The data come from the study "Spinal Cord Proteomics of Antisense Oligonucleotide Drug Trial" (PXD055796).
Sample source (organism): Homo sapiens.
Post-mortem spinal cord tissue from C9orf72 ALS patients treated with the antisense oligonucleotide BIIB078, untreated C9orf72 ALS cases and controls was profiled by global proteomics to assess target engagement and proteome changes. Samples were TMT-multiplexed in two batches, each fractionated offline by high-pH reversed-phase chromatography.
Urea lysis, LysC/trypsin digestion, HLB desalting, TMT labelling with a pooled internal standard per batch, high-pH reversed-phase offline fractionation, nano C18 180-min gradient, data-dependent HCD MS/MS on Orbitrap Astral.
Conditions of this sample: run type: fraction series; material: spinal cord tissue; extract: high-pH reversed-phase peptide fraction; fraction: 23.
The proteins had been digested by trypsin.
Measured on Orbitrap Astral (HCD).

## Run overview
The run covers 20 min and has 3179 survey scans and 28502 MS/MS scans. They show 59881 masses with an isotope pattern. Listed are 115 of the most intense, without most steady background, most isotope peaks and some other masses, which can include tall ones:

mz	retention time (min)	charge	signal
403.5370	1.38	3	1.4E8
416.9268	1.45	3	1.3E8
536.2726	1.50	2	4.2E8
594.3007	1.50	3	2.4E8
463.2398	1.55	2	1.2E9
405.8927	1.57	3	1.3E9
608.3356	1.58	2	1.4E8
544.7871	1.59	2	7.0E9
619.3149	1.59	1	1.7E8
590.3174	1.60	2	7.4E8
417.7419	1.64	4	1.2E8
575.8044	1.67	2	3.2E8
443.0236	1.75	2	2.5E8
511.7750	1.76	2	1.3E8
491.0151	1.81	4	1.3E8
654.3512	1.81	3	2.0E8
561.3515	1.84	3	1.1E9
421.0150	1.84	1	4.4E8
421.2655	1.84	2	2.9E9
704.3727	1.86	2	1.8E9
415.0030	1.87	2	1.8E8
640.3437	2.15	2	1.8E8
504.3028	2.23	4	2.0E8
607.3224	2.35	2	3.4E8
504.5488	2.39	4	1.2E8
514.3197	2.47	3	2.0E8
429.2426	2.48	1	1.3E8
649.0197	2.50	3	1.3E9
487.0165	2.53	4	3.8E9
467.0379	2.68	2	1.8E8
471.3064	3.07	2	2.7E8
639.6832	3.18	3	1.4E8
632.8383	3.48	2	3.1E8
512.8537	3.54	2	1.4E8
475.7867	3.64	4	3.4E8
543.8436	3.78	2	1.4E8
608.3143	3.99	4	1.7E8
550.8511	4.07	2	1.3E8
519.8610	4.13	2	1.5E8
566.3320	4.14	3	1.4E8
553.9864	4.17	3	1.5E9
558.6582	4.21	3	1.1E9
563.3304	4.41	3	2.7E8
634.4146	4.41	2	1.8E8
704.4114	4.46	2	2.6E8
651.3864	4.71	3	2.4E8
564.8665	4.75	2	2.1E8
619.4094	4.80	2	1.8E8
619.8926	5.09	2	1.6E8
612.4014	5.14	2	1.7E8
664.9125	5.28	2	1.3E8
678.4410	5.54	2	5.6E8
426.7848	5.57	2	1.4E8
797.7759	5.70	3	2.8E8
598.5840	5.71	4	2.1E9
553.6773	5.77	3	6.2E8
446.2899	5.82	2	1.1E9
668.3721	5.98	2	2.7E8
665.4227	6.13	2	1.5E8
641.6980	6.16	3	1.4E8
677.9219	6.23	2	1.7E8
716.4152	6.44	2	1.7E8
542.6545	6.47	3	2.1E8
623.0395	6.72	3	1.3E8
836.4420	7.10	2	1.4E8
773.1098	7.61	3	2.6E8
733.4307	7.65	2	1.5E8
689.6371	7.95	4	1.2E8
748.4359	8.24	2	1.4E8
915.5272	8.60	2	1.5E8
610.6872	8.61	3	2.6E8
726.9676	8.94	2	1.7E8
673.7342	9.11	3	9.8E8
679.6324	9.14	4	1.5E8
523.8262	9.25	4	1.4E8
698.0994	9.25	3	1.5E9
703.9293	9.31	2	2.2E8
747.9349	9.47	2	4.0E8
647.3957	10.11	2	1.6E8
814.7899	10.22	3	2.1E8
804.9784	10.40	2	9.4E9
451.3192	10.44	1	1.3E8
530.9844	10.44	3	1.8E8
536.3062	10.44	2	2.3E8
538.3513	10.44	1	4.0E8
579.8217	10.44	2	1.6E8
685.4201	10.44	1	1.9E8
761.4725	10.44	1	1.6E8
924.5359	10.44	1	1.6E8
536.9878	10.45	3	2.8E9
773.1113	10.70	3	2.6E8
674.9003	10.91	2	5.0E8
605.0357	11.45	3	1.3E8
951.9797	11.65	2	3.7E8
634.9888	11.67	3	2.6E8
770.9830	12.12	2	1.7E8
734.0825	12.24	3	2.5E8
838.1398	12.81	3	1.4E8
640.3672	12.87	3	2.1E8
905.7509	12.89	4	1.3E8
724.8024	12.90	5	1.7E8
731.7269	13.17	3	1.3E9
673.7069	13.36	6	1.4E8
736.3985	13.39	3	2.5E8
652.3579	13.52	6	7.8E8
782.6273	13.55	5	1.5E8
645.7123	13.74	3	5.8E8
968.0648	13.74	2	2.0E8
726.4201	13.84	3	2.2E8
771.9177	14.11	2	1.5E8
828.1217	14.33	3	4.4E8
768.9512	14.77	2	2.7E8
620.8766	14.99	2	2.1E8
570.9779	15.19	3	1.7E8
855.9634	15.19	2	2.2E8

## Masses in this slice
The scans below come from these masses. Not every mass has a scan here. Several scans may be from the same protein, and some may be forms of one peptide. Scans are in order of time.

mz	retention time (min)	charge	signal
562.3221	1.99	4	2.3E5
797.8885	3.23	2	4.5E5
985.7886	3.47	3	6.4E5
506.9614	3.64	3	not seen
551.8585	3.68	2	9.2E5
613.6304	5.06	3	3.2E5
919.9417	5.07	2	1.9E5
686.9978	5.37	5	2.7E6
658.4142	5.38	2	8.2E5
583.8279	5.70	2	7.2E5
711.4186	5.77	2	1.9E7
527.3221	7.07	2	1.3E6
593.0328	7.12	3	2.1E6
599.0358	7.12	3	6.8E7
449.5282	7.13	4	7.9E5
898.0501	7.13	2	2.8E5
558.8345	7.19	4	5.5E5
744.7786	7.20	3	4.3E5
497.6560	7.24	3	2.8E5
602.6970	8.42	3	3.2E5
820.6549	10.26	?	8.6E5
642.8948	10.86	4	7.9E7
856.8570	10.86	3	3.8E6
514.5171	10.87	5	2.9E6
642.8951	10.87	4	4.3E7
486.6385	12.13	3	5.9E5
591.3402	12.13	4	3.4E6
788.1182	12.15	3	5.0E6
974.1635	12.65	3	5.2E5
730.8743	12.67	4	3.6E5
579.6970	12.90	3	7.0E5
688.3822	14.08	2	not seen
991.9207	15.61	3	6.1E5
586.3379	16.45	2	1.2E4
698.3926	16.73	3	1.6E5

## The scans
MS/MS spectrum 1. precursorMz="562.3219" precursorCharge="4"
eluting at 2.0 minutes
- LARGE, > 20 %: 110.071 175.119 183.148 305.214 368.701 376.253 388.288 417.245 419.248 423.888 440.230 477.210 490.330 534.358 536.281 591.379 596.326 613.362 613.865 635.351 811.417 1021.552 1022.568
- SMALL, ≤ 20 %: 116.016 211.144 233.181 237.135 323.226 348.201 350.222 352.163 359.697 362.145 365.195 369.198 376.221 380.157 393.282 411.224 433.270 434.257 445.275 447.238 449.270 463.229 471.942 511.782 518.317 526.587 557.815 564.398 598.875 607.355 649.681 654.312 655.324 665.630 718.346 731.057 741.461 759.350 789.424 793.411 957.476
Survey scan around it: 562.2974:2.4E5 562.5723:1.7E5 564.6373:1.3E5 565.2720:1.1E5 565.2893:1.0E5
Interpreted peaks:
y1 +R	175.119
y3 +HG	369.198
y6 +GGI	596.326
y8 +SQ	811.417
y10 +PI	1021.552
b1 +(tmtpro)-A	376.253
b2 +C(cam)	536.281
b3 +V	635.351
b5 +TG	793.411
b6^2+ +K(tmtpro)	613.362
a3	607.355
precursor-18^4+	557.815
internal-GGIH	365.195
internal-TGK(tmtpro)	591.379
immonium H	110.071
cleaved tag	305.214
Interpretation: (tmtpro)-AC(cam)VTGK(tmtpro)PISQGGIHGR [99%]
From: Glutamate dehydrogenase 1, mitochondrial (GLUD1, P00367) (or a close relative)

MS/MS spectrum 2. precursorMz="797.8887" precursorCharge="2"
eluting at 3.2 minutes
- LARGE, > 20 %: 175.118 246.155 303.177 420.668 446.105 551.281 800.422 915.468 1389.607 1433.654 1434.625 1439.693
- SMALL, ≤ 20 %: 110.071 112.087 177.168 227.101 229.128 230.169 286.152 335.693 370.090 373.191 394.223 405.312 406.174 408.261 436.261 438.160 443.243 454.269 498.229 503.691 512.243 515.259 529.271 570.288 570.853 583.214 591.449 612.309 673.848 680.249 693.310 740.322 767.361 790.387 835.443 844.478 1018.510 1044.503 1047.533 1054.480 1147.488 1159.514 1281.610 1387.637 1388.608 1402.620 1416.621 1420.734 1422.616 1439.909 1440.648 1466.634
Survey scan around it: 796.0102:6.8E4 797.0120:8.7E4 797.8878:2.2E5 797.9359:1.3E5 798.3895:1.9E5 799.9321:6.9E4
Interpreted peaks:
y1 +R	175.118
y2 +Q	303.177
y4 +PE	529.271
y7 +GLT	800.422
y8 +D	915.468
y9 +E	1044.503
y10 +N(deam)	1159.514
b1 +(tmtpro)-M	436.261
b2 +N(deam)	551.281
y2-17	286.152
y4-17	512.243
y5-18	612.309
b10-18	1402.620
a1	408.261
immonium R-17	112.087
Interpretation: (tmtpro)-MN(deam)EDGLTPEQR [99%]
From: Visinin-like protein 1 (VSNL1, P62760)

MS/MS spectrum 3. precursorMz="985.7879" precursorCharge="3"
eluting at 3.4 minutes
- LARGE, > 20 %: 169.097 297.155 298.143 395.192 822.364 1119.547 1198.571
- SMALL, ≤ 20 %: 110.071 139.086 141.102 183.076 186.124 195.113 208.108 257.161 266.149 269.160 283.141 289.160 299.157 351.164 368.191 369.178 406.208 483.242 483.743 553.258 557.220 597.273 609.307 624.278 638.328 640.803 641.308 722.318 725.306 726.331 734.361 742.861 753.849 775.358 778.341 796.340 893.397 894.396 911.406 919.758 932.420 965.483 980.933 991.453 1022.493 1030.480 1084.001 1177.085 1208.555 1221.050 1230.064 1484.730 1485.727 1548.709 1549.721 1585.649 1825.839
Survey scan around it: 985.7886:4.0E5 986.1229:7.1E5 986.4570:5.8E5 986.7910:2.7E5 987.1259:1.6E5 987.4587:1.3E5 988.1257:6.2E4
Interpreted peaks:
y2 +NR	289.160
y5 +M(ox)TS	624.278
y8 +PPN	932.420
y12^2+	640.803
y15^2+ +GGG	726.331
y16 +P	1548.709
y26^2+	1230.064
b3 +(ac)-SAP	298.143
b4 +A	369.178
y10-64	1022.493
y11-64	1119.547
y26-18^2+	1221.050
b2-18	183.076
b4-18	351.164
internal-PPA	266.149
internal-APGG	283.141
internal-PAQ	297.155
internal-APAQ	368.191
internal-PPAE	395.192
internal-PPPN	406.208
internal-PPAEGT	553.258
y12^2+ isotope	641.308
y16 isotope	1549.721
Interpretation: (ac)-SAPAQPPAEGTEGTAPGGGPPGPPPNM(ox)TSNR [90%]
From: Vesicle-associated membrane protein 1 (VAMP1, P23763)

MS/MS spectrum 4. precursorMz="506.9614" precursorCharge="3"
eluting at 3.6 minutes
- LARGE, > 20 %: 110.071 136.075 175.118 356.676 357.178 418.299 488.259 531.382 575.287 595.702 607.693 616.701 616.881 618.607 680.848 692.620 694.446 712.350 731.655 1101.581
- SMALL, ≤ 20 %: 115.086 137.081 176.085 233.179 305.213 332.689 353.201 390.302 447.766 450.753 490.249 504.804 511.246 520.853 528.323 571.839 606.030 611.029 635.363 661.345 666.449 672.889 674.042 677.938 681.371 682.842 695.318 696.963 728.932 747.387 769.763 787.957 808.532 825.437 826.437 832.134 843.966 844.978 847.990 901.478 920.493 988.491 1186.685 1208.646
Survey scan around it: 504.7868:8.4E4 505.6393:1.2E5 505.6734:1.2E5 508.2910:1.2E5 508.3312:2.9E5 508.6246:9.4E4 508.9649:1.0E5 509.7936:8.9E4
Interpreted peaks:
y1 +R	175.118
y6	575.287
y7 +H	712.350
y7^2+	356.676
y8 +L	825.437
y9 +Y	988.491
y10 +L	1101.581
b1 +(tmtpro)-I	418.299
b2 +L	531.382
b3 +Y	694.446
b8	1186.685
b10^2+ +GT	672.889
y7-17	695.318
a1	390.302
a3	666.449
immonium H	110.071
immonium Y	136.075
cleaved tag	305.213
Interpretation: (tmtpro)-ILYLHGNAGTR [99%]
From: Lysophosphatidylserine lipase ABHD12 (ABHD12, Q8N2K0)

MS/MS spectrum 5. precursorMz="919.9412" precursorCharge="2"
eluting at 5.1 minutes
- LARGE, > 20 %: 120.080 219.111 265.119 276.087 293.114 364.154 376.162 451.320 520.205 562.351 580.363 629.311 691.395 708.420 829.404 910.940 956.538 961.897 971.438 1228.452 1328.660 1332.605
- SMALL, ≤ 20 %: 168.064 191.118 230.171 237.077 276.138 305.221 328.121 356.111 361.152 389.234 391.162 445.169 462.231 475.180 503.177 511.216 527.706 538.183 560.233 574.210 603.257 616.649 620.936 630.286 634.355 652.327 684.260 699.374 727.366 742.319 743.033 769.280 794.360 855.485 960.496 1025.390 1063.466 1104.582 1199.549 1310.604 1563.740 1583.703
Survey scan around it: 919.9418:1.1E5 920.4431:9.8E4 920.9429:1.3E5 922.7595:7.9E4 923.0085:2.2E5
Interpreted peaks:
y1 +K(tmtpro)	451.320
y2 +E	580.363
y3 +Q	708.420
y4 +F	855.485
y5 +T	956.538
y8 +QDE	1328.660
b2 +YE	293.114
b3 +A	364.154
b4 +F	511.216
y2-18	562.351
y3-17	691.395
y11-18^2+	829.404
a2	265.119
precursor-18^2+	910.940
internal-AF-28	191.118
internal-AF	219.111
internal-FQD	391.162
internal-FQDE	520.205
immonium F	120.080
Interpretation: YEAFQDETFQEK(tmtpro) [99%]
From: Hephaestin (HEPH, Q9BQS7)

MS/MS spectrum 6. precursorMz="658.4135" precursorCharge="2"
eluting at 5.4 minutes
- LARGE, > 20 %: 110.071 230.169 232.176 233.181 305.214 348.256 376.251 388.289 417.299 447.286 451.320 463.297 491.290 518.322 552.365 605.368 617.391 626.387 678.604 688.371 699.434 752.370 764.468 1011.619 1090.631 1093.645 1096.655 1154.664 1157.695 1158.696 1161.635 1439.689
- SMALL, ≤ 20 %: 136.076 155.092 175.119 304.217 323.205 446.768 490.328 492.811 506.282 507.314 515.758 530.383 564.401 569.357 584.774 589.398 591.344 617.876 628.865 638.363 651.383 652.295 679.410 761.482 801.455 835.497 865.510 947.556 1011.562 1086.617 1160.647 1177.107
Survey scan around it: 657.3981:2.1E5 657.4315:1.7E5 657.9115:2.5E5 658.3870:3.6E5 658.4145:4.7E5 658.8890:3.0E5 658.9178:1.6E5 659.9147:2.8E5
Interpreted peaks:
y1 +K(tmtpro)	451.320
y2 +T	552.365
y3 +F	699.434
b1 +(tmtpro)-A	376.251
b2 +A	447.286
b3 +A	518.322
b4 +V	617.391
b5 +F	764.468
b6 +T	865.510
a1	348.256
a3	490.328
a4	589.398
cleaved tag	305.214
Interpretation: (tmtpro)-AAAVFTK(tmtpro) [99%]
From: Aldehyde dehydrogenase, mitochondrial (ALDH2, P05091)

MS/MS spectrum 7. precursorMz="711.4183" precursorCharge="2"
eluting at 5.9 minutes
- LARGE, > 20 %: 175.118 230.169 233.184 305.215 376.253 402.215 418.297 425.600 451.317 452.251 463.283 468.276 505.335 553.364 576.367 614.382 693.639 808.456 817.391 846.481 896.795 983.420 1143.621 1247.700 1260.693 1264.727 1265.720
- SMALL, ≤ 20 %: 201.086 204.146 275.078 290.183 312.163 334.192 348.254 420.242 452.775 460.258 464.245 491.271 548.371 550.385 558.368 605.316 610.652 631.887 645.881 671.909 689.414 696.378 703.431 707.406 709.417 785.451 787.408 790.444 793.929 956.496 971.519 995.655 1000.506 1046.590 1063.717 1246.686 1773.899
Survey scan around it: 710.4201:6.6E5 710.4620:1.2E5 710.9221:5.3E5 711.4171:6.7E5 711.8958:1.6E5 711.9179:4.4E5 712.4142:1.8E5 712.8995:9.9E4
Interpreted peaks:
y1 +K(tmtpro)	451.317
y2 +Y	614.382
y6	1046.590
b1 +(tmtpro)-A	376.253
b2 +S	463.283
b3 +L	576.367
b4 +M	707.406
b5 +T	808.456
b6 +Y	971.519
b5-18	790.444
a1	348.254
a3	548.371
cleaved tag	305.215
Interpretation: (tmtpro)-ASLMTYK(tmtpro) [99%]
From: Glutamate dehydrogenase 1, mitochondrial (GLUD1, P00367) (or a close relative)

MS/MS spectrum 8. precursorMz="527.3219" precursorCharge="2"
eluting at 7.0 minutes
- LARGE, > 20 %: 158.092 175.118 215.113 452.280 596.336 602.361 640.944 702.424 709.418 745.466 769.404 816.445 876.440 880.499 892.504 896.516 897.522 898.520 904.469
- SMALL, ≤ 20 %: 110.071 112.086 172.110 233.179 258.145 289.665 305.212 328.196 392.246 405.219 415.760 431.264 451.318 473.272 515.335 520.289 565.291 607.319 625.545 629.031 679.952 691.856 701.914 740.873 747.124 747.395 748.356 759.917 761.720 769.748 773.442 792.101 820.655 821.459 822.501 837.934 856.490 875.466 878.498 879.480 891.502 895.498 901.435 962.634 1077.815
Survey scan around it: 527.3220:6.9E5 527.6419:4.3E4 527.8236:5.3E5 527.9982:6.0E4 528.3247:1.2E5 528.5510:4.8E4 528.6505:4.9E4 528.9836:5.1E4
Interpreted peaks:
y1 +R	175.118
y6	602.361
b1 +(tmtpro)-F	452.280
b3 +SG	596.336
b4 +L	709.418
b5 +L	822.501
y1-17	158.092
y2-17	215.113
y3-17	328.196
internal-SGL	258.145
immonium R-17	112.086
cleaved tag	305.212
Interpretation: (tmtpro)-FSGLLGR [98%]
From: Pro-interleukin-16 (IL16, Q14005)

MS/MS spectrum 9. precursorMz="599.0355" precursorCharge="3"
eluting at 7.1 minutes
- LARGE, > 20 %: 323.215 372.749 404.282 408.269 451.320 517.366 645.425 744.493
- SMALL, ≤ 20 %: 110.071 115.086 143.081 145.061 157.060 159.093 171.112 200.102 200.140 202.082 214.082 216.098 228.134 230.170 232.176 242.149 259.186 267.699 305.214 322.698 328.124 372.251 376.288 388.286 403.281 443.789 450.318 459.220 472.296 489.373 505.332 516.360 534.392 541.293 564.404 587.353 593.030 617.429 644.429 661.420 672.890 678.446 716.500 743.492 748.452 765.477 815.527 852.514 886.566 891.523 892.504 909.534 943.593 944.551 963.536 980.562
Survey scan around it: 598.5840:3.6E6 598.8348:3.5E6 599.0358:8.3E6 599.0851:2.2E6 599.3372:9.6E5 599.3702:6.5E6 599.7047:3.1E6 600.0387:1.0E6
Interpreted peaks:
y1 +K(tmtpro)	451.320
y2 +L	564.404
y3 +N	678.446
y4 +S	765.477
y5 +S	852.514
y6 +G	909.534
y7 +A	980.562
b1 +(tmtpro)-V	404.282
b2 +I	517.366
b3 +Q	645.425
b4 +V	744.493
b5 +A	815.527
b6 +A	886.566
b7 +G	943.593
y3-17	661.420
y4-17	748.452
y6-18	891.523
y6-17	892.504
y7-17	963.536
a1	376.288
a2	489.373
a3	617.429
a4	716.500
precursor-18^3+	593.030
internal-AA-28	115.086
internal-AA	143.081
internal-GS	145.061
internal-VA	171.112
internal-AAG	200.102
internal-QV-28	200.140
internal-SN	202.082
internal-AGS	216.098
internal-QV	228.134
internal-IQ	242.149
cleaved tag	305.214
Interpretation: (tmtpro)-VIQVAAGSSNLK(tmtpro) [99%]
From: Aldehyde dehydrogenase, mitochondrial (ALDH2, P05091)

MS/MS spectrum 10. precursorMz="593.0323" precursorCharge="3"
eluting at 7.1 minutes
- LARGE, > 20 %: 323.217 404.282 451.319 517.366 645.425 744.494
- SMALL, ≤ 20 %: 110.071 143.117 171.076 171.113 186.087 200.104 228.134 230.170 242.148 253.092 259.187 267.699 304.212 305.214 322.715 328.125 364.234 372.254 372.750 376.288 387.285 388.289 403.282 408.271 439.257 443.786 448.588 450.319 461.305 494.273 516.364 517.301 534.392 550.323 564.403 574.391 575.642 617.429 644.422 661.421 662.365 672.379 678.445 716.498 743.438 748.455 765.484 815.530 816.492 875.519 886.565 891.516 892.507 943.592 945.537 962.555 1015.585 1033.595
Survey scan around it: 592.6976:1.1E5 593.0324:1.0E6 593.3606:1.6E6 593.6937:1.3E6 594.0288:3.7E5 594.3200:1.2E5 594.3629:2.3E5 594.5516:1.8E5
Compared with scan 9, this peptide measures about 18.01 Da lighter. Recurring here: scan 9's b4, b5, b6, b7, y1, y2, y3 and y4. Moved by the same mass: that scan's y6 to 891.516, y7 to 962.555.
Interpreted peaks:
y1 +K(tmtpro)	451.319
y2 +L	564.403
y3 +N	678.445
y4 +S	765.484
y6 +GS(-h2o)	891.516
y7 +A	962.555
y8 +A	1033.595
y8^2+	517.301
b1 +(tmtpro)-V	404.282
b2 +I	517.366
b3 +Q	645.425
b4 +V	744.494
b5 +A	815.530
b6 +A	886.565
b7 +G	943.592
y3-17	661.421
y4-17	748.455
y5-18	816.492
y7-17	945.537
y8-18	1015.585
a1	376.288
a3	617.429
a4	716.498
internal-VA-28	143.117
internal-VA	171.113
internal-AAG	200.104
internal-QV	228.134
internal-IQ	242.148
internal-GS(-h2o)SN	328.125
cleaved tag	305.214
Interpretation: (tmtpro)-VIQVAAGS(-h2o)SNLK(tmtpro) [85%]; alternatively another sequence or form [15%]
From: Aldehyde dehydrogenase, mitochondrial (ALDH2, P05091)

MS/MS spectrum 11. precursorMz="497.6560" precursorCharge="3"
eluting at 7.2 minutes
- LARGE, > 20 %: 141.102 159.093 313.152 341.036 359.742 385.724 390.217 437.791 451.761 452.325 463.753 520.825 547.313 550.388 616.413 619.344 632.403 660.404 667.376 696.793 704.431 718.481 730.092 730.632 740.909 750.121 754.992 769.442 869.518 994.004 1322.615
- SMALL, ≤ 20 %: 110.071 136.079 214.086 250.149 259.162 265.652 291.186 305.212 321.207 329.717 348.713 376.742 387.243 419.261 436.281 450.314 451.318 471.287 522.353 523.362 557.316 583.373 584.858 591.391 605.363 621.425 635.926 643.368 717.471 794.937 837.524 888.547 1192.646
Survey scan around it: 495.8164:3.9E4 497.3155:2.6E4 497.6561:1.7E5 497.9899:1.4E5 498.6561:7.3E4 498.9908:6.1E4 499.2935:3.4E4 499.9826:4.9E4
Interpreted peaks:
y1 +K(tmtpro)	451.318
y2 +V	550.388
y3 +A	621.425
y4 +P	718.481
y4^2+	359.742
b1 +(tmtpro)-N	419.261
b2 +Q	547.313
b3 +L	660.404
b3-17	643.368
a3	632.403
cleaved tag	305.212
Interpretation: (tmtpro)-NQLLPAVK(tmtpro) [99%]
From: CCR4-NOT transcription complex subunit 10 (CNOT10, Q9H9A5)

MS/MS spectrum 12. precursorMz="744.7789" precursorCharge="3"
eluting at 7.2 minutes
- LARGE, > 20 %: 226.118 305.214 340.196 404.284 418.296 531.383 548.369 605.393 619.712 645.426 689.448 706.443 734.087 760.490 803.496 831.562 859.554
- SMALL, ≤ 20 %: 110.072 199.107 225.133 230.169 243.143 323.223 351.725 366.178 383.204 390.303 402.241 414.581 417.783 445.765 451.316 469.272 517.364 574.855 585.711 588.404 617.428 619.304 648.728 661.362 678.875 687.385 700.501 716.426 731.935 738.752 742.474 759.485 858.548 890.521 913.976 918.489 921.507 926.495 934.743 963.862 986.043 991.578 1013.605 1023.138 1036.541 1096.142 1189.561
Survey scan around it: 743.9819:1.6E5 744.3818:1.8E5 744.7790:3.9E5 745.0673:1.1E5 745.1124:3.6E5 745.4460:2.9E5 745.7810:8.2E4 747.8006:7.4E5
Interpreted peaks:
y1 +K(tmtpro)	451.316
y2 +P	548.369
y3 +G	605.393
y4 +T	706.443
y5 +P	803.496
y6 +S	890.521
y6^2+	445.765
y7 +T	991.578
y10^2+ +PQ(deam)R	687.385
b1 +(tmtpro)-L	418.296
b2 +I	531.383
b3 +G	588.404
b4 +T	689.448
b5 +A	760.490
b6 +V	859.554
y10-17^2+	678.875
b5-18	742.474
a1	390.303
a6	831.562
internal-PT	199.107
internal-PQ(deam)R	383.204
cleaved tag	305.214
Interpretation: (tmtpro)-LIGTAVPQ(deam)RTSPTGPK(tmtpro) [90%]
From: Microtubule-associated protein RP/EB family member 3 (MAPRE3, Q9UPY8)

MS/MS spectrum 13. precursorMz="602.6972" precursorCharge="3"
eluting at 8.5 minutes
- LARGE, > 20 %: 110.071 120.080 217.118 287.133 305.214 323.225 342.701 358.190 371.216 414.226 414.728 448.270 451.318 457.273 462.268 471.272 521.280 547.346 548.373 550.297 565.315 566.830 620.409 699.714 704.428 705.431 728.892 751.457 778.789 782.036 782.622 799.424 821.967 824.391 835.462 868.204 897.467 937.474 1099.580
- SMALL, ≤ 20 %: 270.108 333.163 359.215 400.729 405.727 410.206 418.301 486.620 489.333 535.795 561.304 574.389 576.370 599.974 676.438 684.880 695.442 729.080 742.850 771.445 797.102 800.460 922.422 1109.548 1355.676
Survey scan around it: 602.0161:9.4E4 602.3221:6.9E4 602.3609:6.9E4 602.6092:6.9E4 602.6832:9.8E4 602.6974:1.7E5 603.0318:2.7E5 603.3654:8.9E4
Interpreted peaks:
y1 +K(tmtpro)	451.318
y2 +P	548.373
y3 +F	695.442
b1 +(tmtpro)-L	418.301
b2 +Q(deam)	547.346
b3^2+ +H	342.701
b4^2+ +G	371.216
b5^2+ +S	414.728
b6^2+ +I	471.272
b5-18^2+	405.727
b6-18^2+	462.268
immonium H	110.071
immonium F	120.080
cleaved tag	305.214
Interpretation: (tmtpro)-LQ(deam)HGSILGFPK(tmtpro) [99%]
From: Glutamate dehydrogenase 1, mitochondrial (GLUD1, P00367) (or a close relative)

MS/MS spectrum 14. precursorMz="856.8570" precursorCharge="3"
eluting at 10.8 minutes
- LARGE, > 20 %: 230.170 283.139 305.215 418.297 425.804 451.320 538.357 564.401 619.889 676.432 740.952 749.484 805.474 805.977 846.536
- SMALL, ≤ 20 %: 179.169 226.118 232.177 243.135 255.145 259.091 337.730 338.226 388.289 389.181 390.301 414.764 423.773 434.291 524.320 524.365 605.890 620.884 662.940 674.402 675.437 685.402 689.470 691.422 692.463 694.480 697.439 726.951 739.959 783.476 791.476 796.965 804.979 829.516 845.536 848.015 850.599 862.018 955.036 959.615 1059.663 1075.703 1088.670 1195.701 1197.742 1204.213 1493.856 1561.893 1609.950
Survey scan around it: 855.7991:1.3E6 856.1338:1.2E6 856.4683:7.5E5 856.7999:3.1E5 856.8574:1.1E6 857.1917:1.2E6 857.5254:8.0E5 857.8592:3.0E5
Interpreted peaks:
y1 +K(tmtpro)	451.320
y2 +L	564.401
y3 +Q	692.463
y4 +G	749.484
y5 +P	846.536
y5^2+	423.773
y6 +L	959.615
y7 +E	1088.670
y10 +YLE	1493.856
b1 +(tmtpro)-L	418.297
b2 +K(tmtpro)	850.599
b2^2+	425.804
b4 +PQ	1075.703
b4^2+	538.357
b5^2+ +Y	619.889
b6^2+ +L	676.432
b7^2+ +E	740.952
b8 +E	1609.950
b8^2+	805.474
b9^2+ +L	862.018
y1-17	434.291
y3-17	675.437
y3-17^2+	338.226
y5-17	829.516
b8-17^2+	796.965
a1	390.301
internal-PQ	226.118
internal-LE	243.135
internal-EE	259.091
internal-PGQ	283.139
internal-PQY	389.181
cleaved tag	305.215
b8^2+ isotope	805.977
Interpretation: (tmtpro)-LK(tmtpro)PQYLEELPGQLK(tmtpro) [99%]
From: Glutathione S-transferase Mu 3 (GSTM3, P21266)

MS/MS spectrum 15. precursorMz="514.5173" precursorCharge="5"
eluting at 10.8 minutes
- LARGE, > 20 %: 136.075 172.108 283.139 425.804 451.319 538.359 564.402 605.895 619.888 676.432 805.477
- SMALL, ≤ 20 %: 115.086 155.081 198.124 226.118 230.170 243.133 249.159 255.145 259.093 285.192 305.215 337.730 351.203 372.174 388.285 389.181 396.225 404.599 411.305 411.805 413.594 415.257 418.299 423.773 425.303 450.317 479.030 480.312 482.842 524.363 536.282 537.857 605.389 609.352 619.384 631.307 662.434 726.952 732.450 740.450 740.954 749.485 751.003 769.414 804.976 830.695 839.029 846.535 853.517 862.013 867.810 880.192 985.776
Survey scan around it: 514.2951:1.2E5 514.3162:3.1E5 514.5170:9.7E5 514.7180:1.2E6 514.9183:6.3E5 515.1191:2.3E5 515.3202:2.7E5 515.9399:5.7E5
The same neutral mass as scan 14, at another charge and at about the same time. Recurring here: that scan's b7^2+, b8^2+, b9^2+, y1, y2, y4, y5 and y5^2+.
Interpreted peaks:
y1 +K(tmtpro)	451.319
y2 +L	564.402
y4 +GQ	749.485
y5 +P	846.535
y5^2+	423.773
y6^2+ +L	480.312
y8^2+ +EE	609.352
b1 +(tmtpro)-L	418.299
b2^2+ +K(tmtpro)	425.804
b4^2+ +PQ	538.359
b5^2+ +Y	619.888
b6^2+ +L	676.432
b7^2+ +E	740.954
b8^2+ +E	805.477
b9^2+ +L	862.013
y4-17	732.450
y5-17^2+	415.257
b9-17^2+	853.517
internal-PG	155.081
internal-PQ-28	198.124
internal-PQ	226.118
internal-LE	243.133
internal-EE	259.093
internal-PGQ	283.139
internal-LEE	372.174
internal-PQY	389.181
internal-LPGQ	396.225
internal-PQYLE	631.307
immonium Y	136.075
cleaved tag	305.215
Interpretation: (tmtpro)-LK(tmtpro)PQYLEELPGQLK(tmtpro) [99%]
From: Glutathione S-transferase Mu 3 (GSTM3, P21266)

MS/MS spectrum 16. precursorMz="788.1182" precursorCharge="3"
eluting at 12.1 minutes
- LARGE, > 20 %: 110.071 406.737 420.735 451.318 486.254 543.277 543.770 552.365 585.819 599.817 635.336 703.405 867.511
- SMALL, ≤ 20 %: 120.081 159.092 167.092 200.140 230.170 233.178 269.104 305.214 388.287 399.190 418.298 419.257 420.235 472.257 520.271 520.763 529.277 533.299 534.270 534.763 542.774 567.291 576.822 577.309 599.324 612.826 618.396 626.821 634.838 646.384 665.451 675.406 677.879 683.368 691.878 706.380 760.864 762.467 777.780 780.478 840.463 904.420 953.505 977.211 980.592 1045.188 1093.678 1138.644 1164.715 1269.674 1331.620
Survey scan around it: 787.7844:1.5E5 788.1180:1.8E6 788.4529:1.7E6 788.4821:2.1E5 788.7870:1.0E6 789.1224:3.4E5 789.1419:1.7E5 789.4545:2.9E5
Interpreted peaks:
y1 +K(tmtpro)	451.318
y2 +T	552.365
y3 +L	665.451
y4 +D	780.478
y5 +S	867.511
y6 +L	980.592
y7 +L	1093.678
y8 +A	1164.715
b1 +(tmtpro)-N	419.257
b3 +GG	533.299
b4 +L	646.384
b5 +G	703.405
b6 +H	840.463
b6^2+	420.735
b7^2+ +M	486.254
b8^2+ +N	543.277
b9^2+ +I	599.817
b10 +A	1269.674
b10^2+	635.336
b11^2+ +L	691.878
y4-18	762.467
b8-18^2+	534.270
b8-17^2+	534.763
b10-17^2+	626.821
b11-17^2+	683.368
a5	675.406
internal-HM	269.104
immonium H	110.071
cleaved tag	305.214
Interpretation: (tmtpro)-NGGLGHMNIALLSDLTK(tmtpro) [99%]
From: Thioredoxin-dependent peroxide reductase, mitochondrial (PRDX3, P30048)

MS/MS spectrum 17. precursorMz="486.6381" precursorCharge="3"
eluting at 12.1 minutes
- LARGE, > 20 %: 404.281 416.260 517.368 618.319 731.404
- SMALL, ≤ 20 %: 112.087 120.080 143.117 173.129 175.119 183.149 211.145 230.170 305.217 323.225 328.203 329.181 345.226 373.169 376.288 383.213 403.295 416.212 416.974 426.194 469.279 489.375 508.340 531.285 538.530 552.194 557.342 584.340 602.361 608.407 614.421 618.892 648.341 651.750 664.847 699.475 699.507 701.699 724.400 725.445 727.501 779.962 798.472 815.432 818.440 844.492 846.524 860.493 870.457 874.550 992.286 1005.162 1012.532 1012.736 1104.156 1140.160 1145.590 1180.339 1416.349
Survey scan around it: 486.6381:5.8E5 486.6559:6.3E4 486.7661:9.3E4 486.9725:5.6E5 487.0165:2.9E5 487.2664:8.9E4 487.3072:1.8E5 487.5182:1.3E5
Interpreted peaks:
y1 +R	175.119
y3 +GL	345.226
y4 +A	416.260
y5 +D	531.285
y6 +S	618.319
y7 +I	731.404
y8 +L	844.492
b1 +(tmtpro)-V	404.281
b2 +I	517.368
b3 +P	614.421
b4 +L	727.501
y3-17	328.203
a1	376.288
a2	489.375
a4	699.507
internal-IP-28	183.149
internal-IP	211.145
immonium R-17	112.087
Interpretation: (tmtpro)-VIPLISDAGLR [99%]
From: LETM1 domain-containing protein 1 (LETMD1, Q6P1Q0)

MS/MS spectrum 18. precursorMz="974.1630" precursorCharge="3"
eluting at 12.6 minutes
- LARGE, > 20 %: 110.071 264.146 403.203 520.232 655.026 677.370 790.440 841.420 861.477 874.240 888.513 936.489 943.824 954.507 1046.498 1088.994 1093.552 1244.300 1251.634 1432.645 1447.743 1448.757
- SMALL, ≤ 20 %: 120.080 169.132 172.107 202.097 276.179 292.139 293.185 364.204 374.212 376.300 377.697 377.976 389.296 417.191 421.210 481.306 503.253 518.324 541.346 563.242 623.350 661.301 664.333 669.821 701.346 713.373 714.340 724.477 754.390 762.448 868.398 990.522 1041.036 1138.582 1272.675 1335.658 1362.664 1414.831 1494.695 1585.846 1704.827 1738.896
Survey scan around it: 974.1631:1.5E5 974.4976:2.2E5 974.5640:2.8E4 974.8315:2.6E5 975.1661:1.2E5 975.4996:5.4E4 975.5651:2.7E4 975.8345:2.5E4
Interpreted peaks:
y3 +QAR	374.212
y4 +E	503.253
y9	990.522
y11 +NF	1251.634
y13 +PV	1447.743
y16 +PGH	1738.896
b3 +(tmtpro)-GFN	623.350
b4 +M	754.390
b5 +S	841.420
b6 +I	954.507
b6-18	936.489
b18-18^2+	1093.552
a2	481.306
internal-PGH	292.139
internal-FSSV	421.210
internal-PMPGH	520.232
immonium H	110.071
immonium F	120.080
y13 isotope	1448.757
Interpretation: (tmtpro)-GFNMSIPMPGHPVNFSSVTLEQAR [90%]
From: Ubiquitin-like modifier-activating enzyme ATG7 (ATG7, O95352)

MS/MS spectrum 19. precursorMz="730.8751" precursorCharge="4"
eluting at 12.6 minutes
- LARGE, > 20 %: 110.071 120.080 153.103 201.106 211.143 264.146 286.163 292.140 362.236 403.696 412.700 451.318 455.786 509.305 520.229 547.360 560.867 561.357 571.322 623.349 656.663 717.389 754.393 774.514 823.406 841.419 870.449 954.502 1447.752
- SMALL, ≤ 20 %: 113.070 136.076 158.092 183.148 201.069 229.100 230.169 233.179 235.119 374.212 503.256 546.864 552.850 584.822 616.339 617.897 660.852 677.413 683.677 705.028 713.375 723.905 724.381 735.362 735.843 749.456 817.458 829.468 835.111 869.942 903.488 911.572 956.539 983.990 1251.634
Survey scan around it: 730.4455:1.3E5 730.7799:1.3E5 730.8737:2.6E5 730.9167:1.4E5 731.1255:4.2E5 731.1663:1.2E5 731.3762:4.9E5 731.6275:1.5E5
The same neutral mass as scan 18, in a different charge state and at about the same time. Recurring here: that scan's b3, b4, b5, b6, y3, y4, y11 and y13.
Interpreted peaks:
y3 +QAR	374.212
y4 +E	503.256
y5 +L	616.339
y6 +T	717.389
y8 +SV	903.488
y11 +NFS	1251.634
y13 +PV	1447.752
y13^2+	724.381
y16^2+ +PGH	869.942
y18^2+ +PM	983.990
b1 +(tmtpro)-G	362.236
b2 +F	509.305
b3 +N	623.349
b4 +M	754.393
b5 +S	841.419
b6 +I	954.502
y1-17	158.092
b5-18	823.406
internal-IP-28	183.148
internal-PM-28	201.106
internal-IP	211.143
internal-PM	229.100
internal-HP	235.119
internal-PGH	292.140
immonium H	110.071
immonium F	120.080
Interpretation: (tmtpro)-GFNMSIPMPGHPVNFSSVTLEQAR [99%]
From: Ubiquitin-like modifier-activating enzyme ATG7 (ATG7, O95352)

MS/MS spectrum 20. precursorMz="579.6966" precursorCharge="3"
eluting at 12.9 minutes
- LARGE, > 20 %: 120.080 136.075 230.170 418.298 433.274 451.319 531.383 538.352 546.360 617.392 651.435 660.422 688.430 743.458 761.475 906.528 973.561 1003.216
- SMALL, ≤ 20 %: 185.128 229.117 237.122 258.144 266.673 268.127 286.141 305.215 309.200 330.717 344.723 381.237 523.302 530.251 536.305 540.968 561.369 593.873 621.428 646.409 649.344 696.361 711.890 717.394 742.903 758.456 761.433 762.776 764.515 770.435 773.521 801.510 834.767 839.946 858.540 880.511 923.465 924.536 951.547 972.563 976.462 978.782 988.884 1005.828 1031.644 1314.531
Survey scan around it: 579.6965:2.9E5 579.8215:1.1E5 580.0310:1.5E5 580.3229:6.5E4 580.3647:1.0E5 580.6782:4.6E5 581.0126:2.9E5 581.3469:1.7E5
Interpreted peaks:
y1 +K(tmtpro)	451.319
y2 +S	538.352
y3 +L	651.435
y4 +I	764.515
b1 +(tmtpro)-Q	433.274
b2 +L	546.360
b3 +A	617.392
b4 +A	688.430
b5 +L	801.510
b6 +G	858.540
b7 +D	973.561
y7-18	1031.644
a5	773.521
internal-LGD	286.141
cleaved tag	305.215
Interpretation: (tmtpro)-QLAALGDILSK(tmtpro) [99%]
From: Rho guanine nucleotide exchange factor 11 (ARHGEF11, O15085)

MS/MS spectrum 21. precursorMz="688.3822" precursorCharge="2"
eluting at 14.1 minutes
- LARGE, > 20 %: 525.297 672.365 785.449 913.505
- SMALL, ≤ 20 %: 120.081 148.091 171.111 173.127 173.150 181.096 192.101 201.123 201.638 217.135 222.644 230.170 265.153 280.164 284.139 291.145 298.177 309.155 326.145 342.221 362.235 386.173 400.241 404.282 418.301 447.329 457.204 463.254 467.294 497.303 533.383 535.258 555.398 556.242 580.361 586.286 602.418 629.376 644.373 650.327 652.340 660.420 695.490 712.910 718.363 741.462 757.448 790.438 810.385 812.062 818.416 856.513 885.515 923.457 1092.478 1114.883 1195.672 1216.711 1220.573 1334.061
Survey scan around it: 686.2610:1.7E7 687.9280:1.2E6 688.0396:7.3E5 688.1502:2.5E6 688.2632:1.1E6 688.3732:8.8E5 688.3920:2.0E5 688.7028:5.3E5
Interpreted peaks:
y2 +VF	265.153
y4 +PT	463.254
b1 +(tmtpro)-G	362.235
b2 +Y	525.297
b3 +F	672.365
b4 +I	785.449
b5 +Q	913.505
a2	497.303
a3	644.373
a4	757.448
a5	885.515
internal-TV-28	173.127
internal-TV	201.123
internal-PTV-18	280.164
internal-PTV	298.177
immonium F	120.081
Interpretation: (tmtpro)-GYFIQPTVF [95%]
From: Aldehyde dehydrogenase, mitochondrial (ALDH2, P05091)

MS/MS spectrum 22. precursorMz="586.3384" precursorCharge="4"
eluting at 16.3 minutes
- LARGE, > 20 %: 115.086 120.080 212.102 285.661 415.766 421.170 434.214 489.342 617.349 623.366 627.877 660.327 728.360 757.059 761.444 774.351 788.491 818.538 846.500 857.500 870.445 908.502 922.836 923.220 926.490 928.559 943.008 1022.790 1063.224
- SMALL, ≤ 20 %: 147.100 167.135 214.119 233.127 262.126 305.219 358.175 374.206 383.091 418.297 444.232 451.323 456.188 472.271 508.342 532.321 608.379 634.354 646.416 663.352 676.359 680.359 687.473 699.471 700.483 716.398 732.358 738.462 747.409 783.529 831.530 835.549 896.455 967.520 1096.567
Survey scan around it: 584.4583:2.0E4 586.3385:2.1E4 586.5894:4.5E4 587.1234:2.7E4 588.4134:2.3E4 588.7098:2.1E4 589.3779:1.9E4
Interpreted peaks:
y1 +K(tmtpro)	451.323
y2 +G	508.342
y3 +D	623.366
b1 +(tmtpro)-L	418.297
b3 +DL	646.416
b4 +D	761.444
b5 +F	908.502
y5-18	831.530
immonium F	120.080
Interpretation: (tmtpro)-LDLDFPNLPYLLDGK(tmtpro) at M+1 [75%]; alternatively another sequence or form [25%]
From: Glutathione S-transferase Mu 3 (GSTM3, P21266), if the peptide is right

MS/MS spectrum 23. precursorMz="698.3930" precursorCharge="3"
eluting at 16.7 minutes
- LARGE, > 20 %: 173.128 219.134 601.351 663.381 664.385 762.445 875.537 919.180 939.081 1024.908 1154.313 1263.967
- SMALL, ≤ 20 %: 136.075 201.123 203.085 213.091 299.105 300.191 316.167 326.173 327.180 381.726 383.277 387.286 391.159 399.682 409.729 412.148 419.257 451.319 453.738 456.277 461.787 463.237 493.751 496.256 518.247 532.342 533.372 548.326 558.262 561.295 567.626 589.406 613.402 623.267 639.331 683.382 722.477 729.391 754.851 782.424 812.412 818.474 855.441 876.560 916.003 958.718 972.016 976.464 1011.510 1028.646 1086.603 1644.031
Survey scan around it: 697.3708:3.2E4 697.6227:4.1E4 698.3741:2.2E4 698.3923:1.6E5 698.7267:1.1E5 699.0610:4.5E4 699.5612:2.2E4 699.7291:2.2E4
Interpreted peaks:
y2 +TV	219.134
b1 +(tmtpro)-N	419.257
b2 +I	532.342
b3 +M	663.381
b4 +V	762.445
b5 +I	875.537
y2-18	201.123
y3-18	300.191
immonium Y	136.075
Interpretation: (tmtpro)-NIMVIPDLYLNAGGVTV [85%]; alternatively another sequence or form [15%]
From: Glutamate dehydrogenase 1, mitochondrial (GLUD1, P00367)

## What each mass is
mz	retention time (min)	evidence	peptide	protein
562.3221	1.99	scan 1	(tmtpro)-AC(cam)VTGK(tmtpro)PISQGGIHGR	GLUD1 (or a close relative)
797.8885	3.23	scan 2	(tmtpro)-MN(deam)EDGLTPEQR	VSNL1
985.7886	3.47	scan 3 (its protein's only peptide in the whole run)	(ac)-SAPAQPPAEGTEGTAPGGGPPGPPPNM(ox)TSNR	VAMP1 (rests on one peptide)
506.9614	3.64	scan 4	(tmtpro)-ILYLHGNAGTR	ABHD12
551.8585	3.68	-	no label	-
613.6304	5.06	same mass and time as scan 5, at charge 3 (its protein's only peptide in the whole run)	YEAFQDETFQEK(tmtpro)	HEPH (rests on one peptide)
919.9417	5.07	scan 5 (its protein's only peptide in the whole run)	YEAFQDETFQEK(tmtpro)	HEPH (rests on one peptide)
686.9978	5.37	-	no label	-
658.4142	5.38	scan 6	(tmtpro)-AAAVFTK(tmtpro)	ALDH2
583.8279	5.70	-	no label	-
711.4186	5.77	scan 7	(tmtpro)-ASLMTYK(tmtpro)	GLUD1 (or a close relative)
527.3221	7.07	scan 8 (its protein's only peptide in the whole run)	(tmtpro)-FSGLLGR	IL16 (rests on one peptide)
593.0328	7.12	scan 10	(tmtpro)-VIQVAAGS(-h2o)SNLK(tmtpro)	ALDH2
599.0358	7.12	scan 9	(tmtpro)-VIQVAAGSSNLK(tmtpro)	ALDH2
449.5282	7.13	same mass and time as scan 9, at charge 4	(tmtpro)-VIQVAAGSSNLK(tmtpro)	ALDH2
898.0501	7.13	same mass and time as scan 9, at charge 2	(tmtpro)-VIQVAAGSSNLK(tmtpro)	ALDH2
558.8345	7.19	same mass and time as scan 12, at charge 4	(tmtpro)-LIGTAVPQ(deam)RTSPTGPK(tmtpro)	MAPRE3
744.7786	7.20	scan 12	(tmtpro)-LIGTAVPQ(deam)RTSPTGPK(tmtpro)	MAPRE3
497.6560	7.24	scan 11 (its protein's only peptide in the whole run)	(tmtpro)-NQLLPAVK(tmtpro)	CNOT10 (rests on one peptide)
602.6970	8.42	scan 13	(tmtpro)-LQ(deam)HGSILGFPK(tmtpro)	GLUD1 (or a close relative)
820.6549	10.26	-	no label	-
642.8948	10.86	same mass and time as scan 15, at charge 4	(tmtpro)-LK(tmtpro)PQYLEELPGQLK(tmtpro)	GSTM3
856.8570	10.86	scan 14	(tmtpro)-LK(tmtpro)PQYLEELPGQLK(tmtpro)	GSTM3
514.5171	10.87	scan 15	(tmtpro)-LK(tmtpro)PQYLEELPGQLK(tmtpro)	GSTM3
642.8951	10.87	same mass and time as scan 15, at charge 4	(tmtpro)-LK(tmtpro)PQYLEELPGQLK(tmtpro)	GSTM3
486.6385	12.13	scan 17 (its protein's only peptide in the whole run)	(tmtpro)-VIPLISDAGLR	LETMD1 (rests on one peptide)
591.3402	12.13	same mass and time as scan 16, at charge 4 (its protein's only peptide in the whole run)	(tmtpro)-NGGLGHMNIALLSDLTK(tmtpro)	PRDX3 (rests on one peptide)
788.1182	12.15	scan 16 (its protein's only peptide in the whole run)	(tmtpro)-NGGLGHMNIALLSDLTK(tmtpro)	PRDX3 (rests on one peptide)
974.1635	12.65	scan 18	(tmtpro)-GFNMSIPMPGHPVNFSSVTLEQAR	ATG7
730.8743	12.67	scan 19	(tmtpro)-GFNMSIPMPGHPVNFSSVTLEQAR	ATG7
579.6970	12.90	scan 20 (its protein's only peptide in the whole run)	(tmtpro)-QLAALGDILSK(tmtpro)	ARHGEF11 (rests on one peptide)
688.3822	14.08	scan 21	(tmtpro)-GYFIQPTVF	ALDH2
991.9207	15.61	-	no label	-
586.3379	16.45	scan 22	(tmtpro)-LDLDFPNLPYLLDGK(tmtpro) at M+1 (uncertain)	GSTM3, if the peptide is right
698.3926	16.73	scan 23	(tmtpro)-NIMVIPDLYLNAGGVTV	GLUD1

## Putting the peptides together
- Scans 1, 7, 13 and 23: 4 peptides of Glutamate dehydrogenase 1, mitochondrial (GLUD1, P00367). These scans cover residues 165-171, 253-268, 353-363 and 421-437 of its 558 residues. 3 of the peptides could also come from a close relative.
- Scans 6, 9, 10 and 21: 3 peptides of Aldehyde dehydrogenase, mitochondrial (ALDH2, P05091). These scans cover residues 269-280, 395-403 and 445-451 of its 517 residues.